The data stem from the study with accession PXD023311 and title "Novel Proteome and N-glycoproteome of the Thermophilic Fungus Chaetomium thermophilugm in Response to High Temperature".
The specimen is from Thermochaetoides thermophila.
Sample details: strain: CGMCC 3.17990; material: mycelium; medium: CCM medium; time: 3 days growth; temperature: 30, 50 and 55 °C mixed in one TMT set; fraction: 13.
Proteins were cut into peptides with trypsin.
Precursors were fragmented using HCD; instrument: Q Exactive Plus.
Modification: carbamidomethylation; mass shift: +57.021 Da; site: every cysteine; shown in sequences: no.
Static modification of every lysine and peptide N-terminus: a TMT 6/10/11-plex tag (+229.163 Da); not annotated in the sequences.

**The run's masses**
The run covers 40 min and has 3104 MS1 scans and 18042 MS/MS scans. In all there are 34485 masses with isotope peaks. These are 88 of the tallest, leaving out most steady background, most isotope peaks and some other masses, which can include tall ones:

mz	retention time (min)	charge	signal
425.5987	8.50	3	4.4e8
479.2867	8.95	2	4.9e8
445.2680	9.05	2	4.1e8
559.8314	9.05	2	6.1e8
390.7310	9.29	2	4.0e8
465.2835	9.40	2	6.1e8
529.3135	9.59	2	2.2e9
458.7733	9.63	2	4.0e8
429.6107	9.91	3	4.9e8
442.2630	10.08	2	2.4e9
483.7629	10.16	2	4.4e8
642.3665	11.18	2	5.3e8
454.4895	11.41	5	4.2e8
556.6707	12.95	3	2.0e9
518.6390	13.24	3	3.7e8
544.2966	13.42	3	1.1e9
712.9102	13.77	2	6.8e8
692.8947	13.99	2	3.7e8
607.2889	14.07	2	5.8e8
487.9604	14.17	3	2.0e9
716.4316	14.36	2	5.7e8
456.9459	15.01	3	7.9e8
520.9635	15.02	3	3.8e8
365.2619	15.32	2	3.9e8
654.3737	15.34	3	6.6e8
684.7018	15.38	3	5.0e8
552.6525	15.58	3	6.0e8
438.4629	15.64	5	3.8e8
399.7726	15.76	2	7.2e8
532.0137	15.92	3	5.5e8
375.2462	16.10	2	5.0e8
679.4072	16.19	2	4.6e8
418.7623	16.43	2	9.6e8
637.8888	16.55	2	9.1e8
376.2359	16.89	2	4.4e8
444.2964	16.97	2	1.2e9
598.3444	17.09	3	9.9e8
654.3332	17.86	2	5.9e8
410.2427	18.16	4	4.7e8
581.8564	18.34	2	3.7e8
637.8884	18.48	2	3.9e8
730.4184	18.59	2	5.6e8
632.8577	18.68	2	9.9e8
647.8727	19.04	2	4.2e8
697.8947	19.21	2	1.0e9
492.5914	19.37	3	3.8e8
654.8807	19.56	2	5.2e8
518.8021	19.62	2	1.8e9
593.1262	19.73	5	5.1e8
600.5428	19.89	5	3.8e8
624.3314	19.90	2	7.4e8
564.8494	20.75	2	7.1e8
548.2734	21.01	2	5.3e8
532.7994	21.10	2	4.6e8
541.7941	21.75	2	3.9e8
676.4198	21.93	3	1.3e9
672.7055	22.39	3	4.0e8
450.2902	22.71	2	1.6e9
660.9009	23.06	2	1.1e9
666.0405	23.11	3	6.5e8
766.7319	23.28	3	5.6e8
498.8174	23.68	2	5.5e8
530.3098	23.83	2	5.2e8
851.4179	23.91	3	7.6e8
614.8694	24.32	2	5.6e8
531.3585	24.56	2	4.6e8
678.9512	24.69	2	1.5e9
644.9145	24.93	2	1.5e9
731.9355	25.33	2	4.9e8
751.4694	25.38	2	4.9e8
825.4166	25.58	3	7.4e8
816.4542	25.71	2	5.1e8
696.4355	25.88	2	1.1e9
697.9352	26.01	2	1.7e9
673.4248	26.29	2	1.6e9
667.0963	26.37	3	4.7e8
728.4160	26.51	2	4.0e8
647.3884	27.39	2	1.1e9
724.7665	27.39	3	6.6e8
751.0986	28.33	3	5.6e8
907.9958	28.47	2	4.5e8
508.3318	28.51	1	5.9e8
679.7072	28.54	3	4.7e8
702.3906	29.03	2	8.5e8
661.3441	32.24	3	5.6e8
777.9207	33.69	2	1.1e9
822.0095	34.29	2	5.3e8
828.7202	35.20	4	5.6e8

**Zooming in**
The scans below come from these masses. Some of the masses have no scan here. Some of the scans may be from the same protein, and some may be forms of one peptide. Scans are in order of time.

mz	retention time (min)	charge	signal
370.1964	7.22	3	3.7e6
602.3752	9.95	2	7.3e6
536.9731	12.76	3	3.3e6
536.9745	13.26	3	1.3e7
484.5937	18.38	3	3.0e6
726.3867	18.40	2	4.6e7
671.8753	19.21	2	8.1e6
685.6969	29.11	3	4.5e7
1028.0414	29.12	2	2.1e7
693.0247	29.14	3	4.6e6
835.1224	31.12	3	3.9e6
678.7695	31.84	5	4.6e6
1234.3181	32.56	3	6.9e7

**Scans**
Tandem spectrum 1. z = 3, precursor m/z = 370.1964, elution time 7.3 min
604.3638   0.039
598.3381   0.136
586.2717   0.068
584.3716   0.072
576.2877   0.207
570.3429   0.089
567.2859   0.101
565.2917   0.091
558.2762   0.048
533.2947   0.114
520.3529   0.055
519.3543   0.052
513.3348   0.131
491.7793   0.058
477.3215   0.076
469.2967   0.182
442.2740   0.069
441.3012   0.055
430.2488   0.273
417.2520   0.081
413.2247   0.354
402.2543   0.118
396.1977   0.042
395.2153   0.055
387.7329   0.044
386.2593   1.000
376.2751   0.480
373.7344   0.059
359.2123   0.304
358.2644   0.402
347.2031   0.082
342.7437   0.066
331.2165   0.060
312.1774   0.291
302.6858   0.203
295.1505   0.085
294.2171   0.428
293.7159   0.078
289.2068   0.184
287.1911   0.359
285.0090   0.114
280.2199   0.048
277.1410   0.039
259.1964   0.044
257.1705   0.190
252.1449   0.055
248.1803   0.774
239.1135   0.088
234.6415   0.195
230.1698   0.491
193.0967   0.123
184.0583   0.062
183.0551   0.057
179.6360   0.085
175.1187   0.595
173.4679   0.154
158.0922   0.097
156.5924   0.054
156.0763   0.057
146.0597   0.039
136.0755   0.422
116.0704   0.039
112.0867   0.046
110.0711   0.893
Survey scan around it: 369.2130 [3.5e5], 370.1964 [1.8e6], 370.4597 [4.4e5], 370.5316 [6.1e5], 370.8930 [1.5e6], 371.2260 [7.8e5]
Suggested sequence: GVM[Oxidation]YTHR, near certain, 99%
Source protein: Uncharacterized protein (CTHT_0070380, G0SHK7, Chaetomium thermophilum)
Peak assignments: imm H (110.0711); imm R-NH3 (112.0867); imm Y (136.0755); y_2++ (156.5924); y_1-NH3 (158.0922); y_1 (175.1187); whole tag (230.1698); internal TH (239.1135); a_1 (259.1964); b_1 (287.1911); y_2-NH3 (295.1505); y_2 (312.1774); a_2 (358.2644); b_2 (386.2593); y_3-H2O (395.2153); y_3-NH3 (396.1977); y_3 (413.2247); b_3-CH4SO (469.2967); b_3 (533.2947); y_4-H2O (558.2762); y_4 (576.2877)

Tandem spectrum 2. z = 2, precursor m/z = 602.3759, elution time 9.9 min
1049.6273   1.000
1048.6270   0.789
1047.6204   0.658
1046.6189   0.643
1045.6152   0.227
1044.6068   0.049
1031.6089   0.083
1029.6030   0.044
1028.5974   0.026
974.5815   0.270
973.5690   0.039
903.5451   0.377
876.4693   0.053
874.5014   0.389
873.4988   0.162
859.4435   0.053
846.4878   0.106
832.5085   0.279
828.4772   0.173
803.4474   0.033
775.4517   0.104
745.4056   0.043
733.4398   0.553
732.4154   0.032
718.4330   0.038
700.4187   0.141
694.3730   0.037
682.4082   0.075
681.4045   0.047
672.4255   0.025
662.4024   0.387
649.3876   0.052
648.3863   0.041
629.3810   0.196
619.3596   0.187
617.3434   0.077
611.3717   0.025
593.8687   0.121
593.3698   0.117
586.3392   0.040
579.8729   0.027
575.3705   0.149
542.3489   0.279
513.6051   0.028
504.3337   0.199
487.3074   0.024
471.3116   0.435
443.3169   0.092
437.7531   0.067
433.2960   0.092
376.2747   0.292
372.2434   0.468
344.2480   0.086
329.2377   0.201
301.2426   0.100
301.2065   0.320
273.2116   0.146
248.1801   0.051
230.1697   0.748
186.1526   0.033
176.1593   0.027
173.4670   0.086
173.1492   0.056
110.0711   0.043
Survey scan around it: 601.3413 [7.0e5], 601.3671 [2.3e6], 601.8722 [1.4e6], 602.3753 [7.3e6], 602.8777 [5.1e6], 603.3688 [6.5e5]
Suggested sequence: AAVASAQK, near certain, 99%
Source protein: methylmalonate-semialdehyde dehydrogenase (CoA acylating) (CTHT_0053600, G0SBH5, Chaetomium thermophilum)
Peak assignments: whole tag (230.1697); a_1 (273.2116); b_1 (301.2065); a_2 (344.2480); b_2 (372.2434); y_1 (376.2747); a_3 (443.3169); b_3 (471.3116); y_2-NH3 (487.3074); y_2 (504.3337); b_4 (542.3489); y_3 (575.3705); parent-H2O++ (593.3698); parent-NH3++ (593.8687); b_5-H2O (611.3717); b_5 (629.3810); y_4 (662.4024); a_6 (672.4255); b_6-H2O (682.4082); b_6 (700.4187); y_5 (733.4398); b_7 (828.4772); y_6 (832.5085); y_7 (903.5451)

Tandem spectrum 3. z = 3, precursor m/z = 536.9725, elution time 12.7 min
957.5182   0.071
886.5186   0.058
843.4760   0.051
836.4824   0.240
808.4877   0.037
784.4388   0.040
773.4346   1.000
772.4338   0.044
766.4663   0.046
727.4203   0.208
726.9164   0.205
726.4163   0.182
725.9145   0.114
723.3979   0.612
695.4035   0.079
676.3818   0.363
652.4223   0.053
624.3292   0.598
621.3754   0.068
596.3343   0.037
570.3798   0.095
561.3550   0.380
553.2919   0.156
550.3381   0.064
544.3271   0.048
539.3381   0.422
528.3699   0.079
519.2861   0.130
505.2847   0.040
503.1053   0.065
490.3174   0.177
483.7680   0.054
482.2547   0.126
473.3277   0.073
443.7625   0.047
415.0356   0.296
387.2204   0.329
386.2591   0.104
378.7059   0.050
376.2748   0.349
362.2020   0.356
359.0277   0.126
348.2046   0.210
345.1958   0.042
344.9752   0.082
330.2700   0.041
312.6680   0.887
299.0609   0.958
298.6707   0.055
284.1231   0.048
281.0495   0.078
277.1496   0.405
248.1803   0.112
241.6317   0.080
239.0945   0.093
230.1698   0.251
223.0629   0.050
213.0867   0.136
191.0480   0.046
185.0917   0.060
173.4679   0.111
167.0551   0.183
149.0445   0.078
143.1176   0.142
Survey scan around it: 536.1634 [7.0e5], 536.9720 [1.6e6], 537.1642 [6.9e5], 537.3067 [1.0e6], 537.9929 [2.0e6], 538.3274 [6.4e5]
Suggested sequence: N[Deamidated]HAAVLPDANK, near certain, 99%
Source protein: methylmalonate-semialdehyde dehydrogenase (CoA acylating) (CTHT_0053600, G0SBH5, Chaetomium thermophilum)
Peak assignments: internal PD-CO (185.0917); internal PD (213.0867); whole tag (230.1698); b_2++ (241.6317); b_3++ (277.1496); internal PDA (284.1231); b_4++ (312.6680); b_1 (345.1958); b_5++ (362.2020); y_1 (376.2748); y_5-NH3++ (378.7059); y_5++ (387.2204); y_6++ (443.7625); b_2 (482.2547); y_2 (490.3174); y_3-NH3 (544.3271); b_3 (553.2919); y_3 (561.3550); a_4 (596.3343); b_4 (624.3292); y_4 (676.3818); a_5 (695.4035); b_5 (723.3979); y_5 (773.4346); a_6 (808.4877); b_6 (836.4824); y_6 (886.5186)

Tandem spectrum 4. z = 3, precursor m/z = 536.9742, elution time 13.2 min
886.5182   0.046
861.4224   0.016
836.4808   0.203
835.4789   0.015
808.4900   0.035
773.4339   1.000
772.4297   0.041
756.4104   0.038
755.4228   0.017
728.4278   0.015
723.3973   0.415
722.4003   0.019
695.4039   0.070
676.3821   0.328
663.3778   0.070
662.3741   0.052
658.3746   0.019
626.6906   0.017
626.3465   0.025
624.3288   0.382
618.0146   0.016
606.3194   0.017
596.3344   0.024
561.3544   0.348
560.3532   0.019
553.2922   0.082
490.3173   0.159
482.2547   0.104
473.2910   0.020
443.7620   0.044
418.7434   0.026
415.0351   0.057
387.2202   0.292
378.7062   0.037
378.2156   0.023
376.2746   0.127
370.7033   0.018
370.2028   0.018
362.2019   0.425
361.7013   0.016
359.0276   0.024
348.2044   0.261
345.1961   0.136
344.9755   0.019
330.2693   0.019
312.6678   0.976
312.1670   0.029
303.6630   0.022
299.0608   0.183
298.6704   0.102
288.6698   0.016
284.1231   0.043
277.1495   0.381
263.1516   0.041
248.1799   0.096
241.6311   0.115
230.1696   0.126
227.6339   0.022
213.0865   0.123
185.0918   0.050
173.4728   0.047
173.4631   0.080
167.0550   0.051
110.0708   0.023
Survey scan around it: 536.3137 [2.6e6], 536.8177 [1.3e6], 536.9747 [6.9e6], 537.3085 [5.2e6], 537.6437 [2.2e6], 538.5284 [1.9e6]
The same precursor as scan 3. The peaks in common include scan 3's y_1, y_2, y_3, y_4, y_5, y_5++, y_6 and y_6++.
Suggested sequence: N[Deamidated]HAAVLPDANK, near certain, 99%
Source protein: methylmalonate-semialdehyde dehydrogenase (CoA acylating) (CTHT_0053600, G0SBH5, Chaetomium thermophilum)
Peak assignments: imm H (110.0708); internal PD-CO (185.0918); internal PD (213.0865); whole tag (230.1696); b_2++ (241.6311); b_3++ (277.1495); internal PDA (284.1231); b_4-H2O++ (303.6630); b_4++ (312.6678); b_1 (345.1961); b_5++ (362.2019); y_1 (376.2746); y_5-H2O++ (378.2156); y_5-NH3++ (378.7062); y_5++ (387.2202); b_6++ (418.7434); y_6++ (443.7620); y_2-NH3 (473.2910); b_2 (482.2547); y_2 (490.3173); b_3 (553.2922); y_3 (561.3544); a_4 (596.3344); b_4-H2O (606.3194); b_4 (624.3288); y_4-H2O (658.3746); y_4 (676.3821); a_5 (695.4039); b_5 (723.3973); y_5-H2O (755.4228); y_5-NH3 (756.4104); y_5 (773.4339); a_6 (808.4900); b_6 (836.4808); y_6 (886.5182)

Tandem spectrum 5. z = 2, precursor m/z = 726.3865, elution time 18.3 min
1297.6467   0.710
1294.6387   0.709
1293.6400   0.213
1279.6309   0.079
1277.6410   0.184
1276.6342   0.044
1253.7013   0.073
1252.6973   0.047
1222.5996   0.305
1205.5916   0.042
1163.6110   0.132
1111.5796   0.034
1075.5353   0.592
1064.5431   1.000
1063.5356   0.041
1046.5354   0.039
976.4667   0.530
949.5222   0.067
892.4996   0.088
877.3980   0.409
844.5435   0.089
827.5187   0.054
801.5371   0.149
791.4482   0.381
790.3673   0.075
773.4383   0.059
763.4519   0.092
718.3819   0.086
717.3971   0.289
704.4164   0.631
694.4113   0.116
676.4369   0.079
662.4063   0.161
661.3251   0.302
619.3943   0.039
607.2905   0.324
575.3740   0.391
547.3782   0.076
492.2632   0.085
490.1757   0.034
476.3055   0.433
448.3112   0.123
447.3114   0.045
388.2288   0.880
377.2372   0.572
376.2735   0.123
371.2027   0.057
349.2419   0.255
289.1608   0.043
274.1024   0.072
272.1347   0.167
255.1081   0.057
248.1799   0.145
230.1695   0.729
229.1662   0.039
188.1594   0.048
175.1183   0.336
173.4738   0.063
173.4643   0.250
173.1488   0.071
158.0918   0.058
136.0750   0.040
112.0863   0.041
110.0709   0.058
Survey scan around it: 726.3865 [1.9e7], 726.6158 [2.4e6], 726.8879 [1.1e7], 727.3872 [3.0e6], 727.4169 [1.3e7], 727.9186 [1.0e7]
Suggested sequence: FVVSETGDVNR, near certain, 99%
Source protein: Carboxylic ester hydrolase (CTHT_0002330, G0RZB1, Chaetomium thermophilum)
Peak assignments: imm R-NH3 (112.0863); y_1-NH3 (158.0918); y_1 (175.1183); whole tag (230.1695); y_2-NH3 (272.1347); internal TGD (274.1024); y_2 (289.1608); a_1 (349.2419); y_3-NH3 (371.2027); b_1 (377.2372); y_3 (388.2288); a_2 (448.3112); b_2 (476.3055); a_3 (547.3782); b_3 (575.3740); y_6 (661.3251); b_4 (662.4063); a_5 (763.4519); b_5-H2O (773.4383); y_7 (790.3673); b_5 (791.4482); y_8 (877.3980); b_6 (892.4996); b_7 (949.5222); y_9 (976.4667); b_8-H2O (1046.5354); b_8 (1064.5431); y_10 (1075.5353); b_9 (1163.6110)

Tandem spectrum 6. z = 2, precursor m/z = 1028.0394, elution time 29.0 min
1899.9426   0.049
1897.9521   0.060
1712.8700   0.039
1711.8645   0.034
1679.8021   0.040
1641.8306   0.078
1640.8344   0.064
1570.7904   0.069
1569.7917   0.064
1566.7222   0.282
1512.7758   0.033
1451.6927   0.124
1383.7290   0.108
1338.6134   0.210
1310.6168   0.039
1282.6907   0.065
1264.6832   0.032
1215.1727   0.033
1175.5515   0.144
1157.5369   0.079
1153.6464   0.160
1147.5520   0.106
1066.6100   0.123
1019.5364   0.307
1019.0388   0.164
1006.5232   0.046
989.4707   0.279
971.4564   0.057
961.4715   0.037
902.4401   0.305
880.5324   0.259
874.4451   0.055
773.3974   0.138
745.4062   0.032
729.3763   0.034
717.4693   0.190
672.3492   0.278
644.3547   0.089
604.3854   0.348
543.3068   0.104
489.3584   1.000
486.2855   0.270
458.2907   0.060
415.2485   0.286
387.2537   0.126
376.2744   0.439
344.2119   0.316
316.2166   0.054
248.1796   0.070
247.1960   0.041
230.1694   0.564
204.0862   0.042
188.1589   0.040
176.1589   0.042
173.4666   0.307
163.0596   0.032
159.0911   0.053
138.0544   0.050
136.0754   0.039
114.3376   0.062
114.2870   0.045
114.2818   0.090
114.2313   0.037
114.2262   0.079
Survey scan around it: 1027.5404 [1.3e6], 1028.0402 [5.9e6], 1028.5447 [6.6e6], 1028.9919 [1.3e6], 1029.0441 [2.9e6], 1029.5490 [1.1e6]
Suggested sequence: NAAGETESWYIDLK, near certain, 99%
Source protein: Putative lipid transfer protein (CTHT_0052550, G0SDP8, Chaetomium thermophilum)
Peak assignments: imm Y (136.0754); imm W (159.0911); whole tag (230.1694); a_1 (316.2166); b_1 (344.2119); y_1 (376.2744); a_2 (387.2537); b_2 (415.2485); a_3 (458.2907); b_3 (486.2855); y_2 (489.3584); b_4 (543.3068); y_3 (604.3854); a_5 (644.3547); b_5 (672.3492); y_4 (717.4693); a_6 (745.4062); b_6 (773.3974); a_7 (874.4451); y_5 (880.5324); b_7 (902.4401); a_8 (961.4715); b_8-H2O (971.4564); b_8 (989.4707); parent-H2O++ (1019.0388); parent-NH3++ (1019.5364); y_6 (1066.6100); a_9 (1147.5520); y_7 (1153.6464); b_9-H2O (1157.5369); b_9 (1175.5515); y_8-H2O (1264.6832); y_8 (1282.6907); a_10 (1310.6168); b_10 (1338.6134); y_9 (1383.7290); b_11 (1451.6927); y_10 (1512.7758); b_12 (1566.7222); y_11 (1569.7917); y_11 M+1 (1570.7904); y_12 (1640.8344); y_12 M+1 (1641.8306); b_13 (1679.8021); y_13 (1711.8645); y_13 M+1 (1712.8700)

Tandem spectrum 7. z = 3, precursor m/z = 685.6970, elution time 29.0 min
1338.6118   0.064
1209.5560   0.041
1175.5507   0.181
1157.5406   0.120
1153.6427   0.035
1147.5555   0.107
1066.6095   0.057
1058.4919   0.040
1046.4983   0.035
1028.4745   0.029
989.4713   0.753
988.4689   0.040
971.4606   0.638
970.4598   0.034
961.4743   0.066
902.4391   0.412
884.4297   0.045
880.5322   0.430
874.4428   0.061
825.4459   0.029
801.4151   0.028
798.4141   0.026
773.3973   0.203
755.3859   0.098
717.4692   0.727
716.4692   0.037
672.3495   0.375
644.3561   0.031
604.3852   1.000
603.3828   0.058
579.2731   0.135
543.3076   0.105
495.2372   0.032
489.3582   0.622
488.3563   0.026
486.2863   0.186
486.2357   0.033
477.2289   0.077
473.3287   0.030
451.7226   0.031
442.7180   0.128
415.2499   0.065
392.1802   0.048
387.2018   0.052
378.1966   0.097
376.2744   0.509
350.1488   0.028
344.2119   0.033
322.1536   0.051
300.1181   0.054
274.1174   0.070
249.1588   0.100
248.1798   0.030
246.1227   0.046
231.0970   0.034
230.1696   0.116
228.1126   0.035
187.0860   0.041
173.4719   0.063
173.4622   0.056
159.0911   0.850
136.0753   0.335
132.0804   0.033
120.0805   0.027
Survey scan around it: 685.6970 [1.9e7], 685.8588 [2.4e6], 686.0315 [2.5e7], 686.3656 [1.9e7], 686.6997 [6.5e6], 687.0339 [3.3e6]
The same neutral mass as scan 6, at another charge and at about the same time. Shared peaks include scan 6's b_10, y_1, y_2, y_3, y_4, y_5, y_6 and y_7.
Suggested sequence: NAAGETESWYIDLK, near certain, 99%
Source protein: Putative lipid transfer protein (CTHT_0052550, G0SDP8, Chaetomium thermophilum)
Peak assignments: imm Y (136.0753); imm W (159.0911); whole tag (230.1696); internal ET (231.0970); internal SW-CO (246.1227); internal SW (274.1174); internal WY-CO (322.1536); b_1 (344.2119); internal WY (350.1488); y_1 (376.2744); internal YID (392.1802); b_2 (415.2499); b_3 (486.2863); y_2 (489.3582); b_4 (543.3076); y_3 (604.3852); a_5 (644.3561); b_5 (672.3495); y_4 (717.4692); b_6-H2O (755.3859); b_6 (773.3973); a_7 (874.4428); y_5 (880.5322); b_7-H2O (884.4297); b_7 (902.4391); a_8 (961.4743); b_8-H2O (971.4606); b_8 (989.4713); y_6 (1066.6095); a_9 (1147.5555); y_7 (1153.6427); b_9-H2O (1157.5406); b_9 (1175.5507); b_10 (1338.6118)

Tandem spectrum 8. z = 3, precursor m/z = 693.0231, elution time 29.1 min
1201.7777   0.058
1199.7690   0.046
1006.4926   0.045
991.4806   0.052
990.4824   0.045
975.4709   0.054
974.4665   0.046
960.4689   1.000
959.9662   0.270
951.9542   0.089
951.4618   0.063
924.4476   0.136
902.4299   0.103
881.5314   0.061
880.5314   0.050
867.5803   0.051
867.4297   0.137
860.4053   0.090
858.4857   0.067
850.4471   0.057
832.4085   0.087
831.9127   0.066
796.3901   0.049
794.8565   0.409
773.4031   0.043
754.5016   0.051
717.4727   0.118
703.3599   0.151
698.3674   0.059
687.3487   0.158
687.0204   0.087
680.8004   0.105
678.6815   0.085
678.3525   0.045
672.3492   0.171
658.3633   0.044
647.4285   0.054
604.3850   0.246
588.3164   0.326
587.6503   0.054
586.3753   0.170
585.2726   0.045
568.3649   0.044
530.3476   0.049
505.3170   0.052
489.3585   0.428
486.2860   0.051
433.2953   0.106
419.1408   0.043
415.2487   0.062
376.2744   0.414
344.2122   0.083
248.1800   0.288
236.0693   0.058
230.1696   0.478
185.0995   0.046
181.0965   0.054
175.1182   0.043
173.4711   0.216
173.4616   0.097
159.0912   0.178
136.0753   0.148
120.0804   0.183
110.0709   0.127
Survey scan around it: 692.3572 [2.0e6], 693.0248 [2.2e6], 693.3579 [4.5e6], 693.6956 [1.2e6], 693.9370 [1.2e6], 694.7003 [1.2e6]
Suggested sequence: unknown

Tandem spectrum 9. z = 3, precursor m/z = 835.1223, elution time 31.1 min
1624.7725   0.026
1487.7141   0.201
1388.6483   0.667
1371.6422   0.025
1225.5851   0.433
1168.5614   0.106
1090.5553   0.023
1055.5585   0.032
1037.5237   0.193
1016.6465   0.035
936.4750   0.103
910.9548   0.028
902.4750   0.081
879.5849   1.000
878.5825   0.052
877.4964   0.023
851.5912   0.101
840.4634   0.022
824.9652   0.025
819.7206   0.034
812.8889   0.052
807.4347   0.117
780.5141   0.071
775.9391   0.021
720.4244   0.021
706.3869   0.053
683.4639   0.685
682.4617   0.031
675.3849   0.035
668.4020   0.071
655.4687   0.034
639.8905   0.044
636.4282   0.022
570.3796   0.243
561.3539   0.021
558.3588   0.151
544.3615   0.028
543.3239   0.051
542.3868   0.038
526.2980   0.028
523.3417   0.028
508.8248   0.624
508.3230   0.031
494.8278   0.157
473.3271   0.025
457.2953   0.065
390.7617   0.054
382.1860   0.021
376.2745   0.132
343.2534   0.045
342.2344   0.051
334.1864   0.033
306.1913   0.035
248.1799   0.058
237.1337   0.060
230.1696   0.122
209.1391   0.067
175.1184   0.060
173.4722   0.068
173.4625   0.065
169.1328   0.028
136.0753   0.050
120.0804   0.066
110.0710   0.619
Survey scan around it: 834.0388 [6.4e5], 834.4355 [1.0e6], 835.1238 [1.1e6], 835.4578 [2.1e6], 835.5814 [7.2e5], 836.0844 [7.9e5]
Suggested sequence: LNLLPVHVYGMTETYGPITR, near certain, 99%
Source protein: Uncharacterized protein (CTHT_0070380, G0SHK7, Chaetomium thermophilum)
Peak assignments: imm H (110.0710); imm Y (136.0753); y_1 (175.1184); internal VH-CO (209.1391); whole tag (230.1696); internal VH (237.1337); internal PVH (334.1864); b_1 (343.2534); b_2 (457.2953); b_7++ (508.8248); y_5-NH3 (526.2980); a_3 (542.3868); y_5 (543.3239); b_8++ (558.3588); b_3 (570.3796); b_9++ (639.8905); a_4 (655.4687); b_10++ (668.4020); b_4 (683.4639); y_6 (706.3869); b_12-NH3++ (775.9391); b_5 (780.5141); y_7 (807.4347); y_14++ (812.8889); a_6 (851.5912); b_6 (879.5849); y_16++ (910.9548); y_8 (936.4750); b_7 (1016.6465); y_9 (1037.5237); y_10 (1168.5614); y_11 (1225.5851); y_12 (1388.6483); y_13 (1487.7141); y_14 (1624.7725)

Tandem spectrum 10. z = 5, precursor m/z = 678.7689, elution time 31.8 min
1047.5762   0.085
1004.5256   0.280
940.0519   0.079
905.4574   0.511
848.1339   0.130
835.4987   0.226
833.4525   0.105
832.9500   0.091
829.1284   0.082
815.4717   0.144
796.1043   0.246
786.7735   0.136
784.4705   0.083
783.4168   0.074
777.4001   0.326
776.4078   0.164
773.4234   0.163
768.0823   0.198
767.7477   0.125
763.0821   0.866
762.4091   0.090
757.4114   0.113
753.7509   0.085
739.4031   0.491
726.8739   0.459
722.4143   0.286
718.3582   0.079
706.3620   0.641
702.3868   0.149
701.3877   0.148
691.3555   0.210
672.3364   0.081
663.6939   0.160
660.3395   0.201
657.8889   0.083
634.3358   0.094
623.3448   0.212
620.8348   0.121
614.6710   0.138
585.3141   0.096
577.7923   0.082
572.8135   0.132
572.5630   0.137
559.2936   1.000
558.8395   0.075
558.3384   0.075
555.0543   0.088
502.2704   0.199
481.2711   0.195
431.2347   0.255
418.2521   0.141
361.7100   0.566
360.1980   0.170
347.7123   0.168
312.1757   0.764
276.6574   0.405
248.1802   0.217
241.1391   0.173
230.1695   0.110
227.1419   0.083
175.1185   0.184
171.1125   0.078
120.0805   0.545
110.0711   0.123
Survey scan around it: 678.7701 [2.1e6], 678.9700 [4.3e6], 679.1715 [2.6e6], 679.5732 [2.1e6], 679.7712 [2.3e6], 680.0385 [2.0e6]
Suggested sequence: NHAAVLPDANKN[Deamidated]HFLNAVVGAAFGAAGQR, long shot, 35% or NHAAVLPDANKNHFLN[Deamidated]AVVGAAFGAAGQR, long shot, 30% or NHAAVLPDAN[Deamidated]KNHFLNAVVGAAFGAAGQR, long shot, 25%
The peaks do not settle the modification site.
Source protein: methylmalonate-semialdehyde dehydrogenase (CoA acylating) (CTHT_0053600, G0SBH5, Chaetomium thermophilum)
Peak assignments, assuming the first: imm H (110.0711); imm F (120.0805); internal AV (171.1125); y_1 (175.1185); whole tag (230.1695); b_2++ (241.1391); b_3++ (276.6574); b_4++ (312.1757); y_3 (360.1980); b_5++ (361.7100); b_6++ (418.2521); y_4 (431.2347); b_2 (481.2711); y_5 (502.2704); y_6 (559.2936); b_13+++ (614.6710); b_4 (623.3448); b_14+++ (663.6939); y_15++ (701.3877); y_7 (706.3620); b_5 (722.4143); b_16+++ (739.4031); b_17+++ (763.0821); y_8 (777.4001); b_18+++ (796.1043); b_19+++ (829.1284); b_6 (835.4987); b_20+++ (848.1339); y_10 (905.4574); y_11 (1004.5256); b_8 (1047.5762)

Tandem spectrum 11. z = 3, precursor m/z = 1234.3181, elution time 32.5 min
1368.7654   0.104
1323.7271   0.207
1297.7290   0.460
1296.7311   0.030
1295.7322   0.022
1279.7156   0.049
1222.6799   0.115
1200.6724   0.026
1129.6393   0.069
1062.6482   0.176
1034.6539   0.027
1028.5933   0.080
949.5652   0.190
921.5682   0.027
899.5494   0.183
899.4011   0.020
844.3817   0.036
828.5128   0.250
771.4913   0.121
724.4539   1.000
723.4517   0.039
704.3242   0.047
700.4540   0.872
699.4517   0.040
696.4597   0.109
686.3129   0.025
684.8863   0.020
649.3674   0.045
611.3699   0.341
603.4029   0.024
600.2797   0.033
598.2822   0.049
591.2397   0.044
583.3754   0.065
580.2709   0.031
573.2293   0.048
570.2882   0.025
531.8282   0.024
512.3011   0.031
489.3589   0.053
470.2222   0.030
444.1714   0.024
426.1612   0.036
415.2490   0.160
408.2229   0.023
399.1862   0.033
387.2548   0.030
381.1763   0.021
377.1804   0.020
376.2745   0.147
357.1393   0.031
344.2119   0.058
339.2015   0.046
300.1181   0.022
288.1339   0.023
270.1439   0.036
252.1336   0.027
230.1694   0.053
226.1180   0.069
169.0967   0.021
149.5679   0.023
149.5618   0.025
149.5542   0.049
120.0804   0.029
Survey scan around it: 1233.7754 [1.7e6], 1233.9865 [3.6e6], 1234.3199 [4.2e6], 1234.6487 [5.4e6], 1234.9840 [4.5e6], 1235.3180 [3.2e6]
Suggested sequence: no peptide assigned
Part of the spectrum fits: NAPVLPQICTPSDGSFIGTFAPATEAGAPNIK [z=3] - y_1 (376.2745); b_2 (415.2490); y_2 (489.3589); b_3 (512.3011); y_3 (603.4029); b_4 (611.3699); y_4 (700.4540); b_5 (724.4539); y_5 (771.4913); y_6 (828.5128); y_7 (899.5494); b_7 (949.5652); y_8 (1028.5933); b_8 (1062.6482); y_9 (1129.6393); y_10 (1200.6724); b_9 (1222.6799); y_11 (1297.7290); b_10 (1323.7271); y_12 (1368.7654)

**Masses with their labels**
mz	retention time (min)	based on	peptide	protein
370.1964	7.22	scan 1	GVM[Oxidation]YTHR	Uncharacterized protein (G0SHK7)
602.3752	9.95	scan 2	AAVASAQK	methylmalonate-semialdehyde dehydrogenase (CoA acylating) (G0SBH5)
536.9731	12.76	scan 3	N[Deamidated]HAAVLPDANK	methylmalonate-semialdehyde dehydrogenase (CoA acylating) (G0SBH5)
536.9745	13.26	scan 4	N[Deamidated]HAAVLPDANK	methylmalonate-semialdehyde dehydrogenase (CoA acylating) (G0SBH5)
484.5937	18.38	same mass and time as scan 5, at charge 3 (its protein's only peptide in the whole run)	FVVSETGDVNR	Carboxylic ester hydrolase (G0RZB1) (rests on one peptide)
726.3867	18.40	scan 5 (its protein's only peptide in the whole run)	FVVSETGDVNR	Carboxylic ester hydrolase (G0RZB1) (rests on one peptide)
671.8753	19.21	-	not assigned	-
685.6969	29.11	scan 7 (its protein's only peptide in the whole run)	NAAGETESWYIDLK	Putative lipid transfer protein (G0SDP8) (rests on one peptide)
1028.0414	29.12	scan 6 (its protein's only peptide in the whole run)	NAAGETESWYIDLK	Putative lipid transfer protein (G0SDP8) (rests on one peptide)
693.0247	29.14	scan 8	not assigned	-
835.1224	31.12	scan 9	LNLLPVHVYGMTETYGPITR	Uncharacterized protein (G0SHK7)
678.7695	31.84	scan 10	NHAAVLPDANKN[Deamidated]HFLNAVVGAAFGAAGQR (site uncertain)	methylmalonate-semialdehyde dehydrogenase (CoA acylating) (G0SBH5)
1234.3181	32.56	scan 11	not assigned	-

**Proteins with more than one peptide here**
- Scans 1 and 9: 2 peptides of Uncharacterized protein (CTHT_0070380, G0SHK7, Chaetomium thermophilum). These scans cover residues 223-229 and 344-363 of its 582 residues.
- Scans 2, 3, 4 and 10: 3 peptides of methylmalonate-semialdehyde dehydrogenase (CoA acylating) (CTHT_0053600, G0SBH5, Chaetomium thermophilum). These scans cover residues 135-142 and 341-369 of its 589 residues.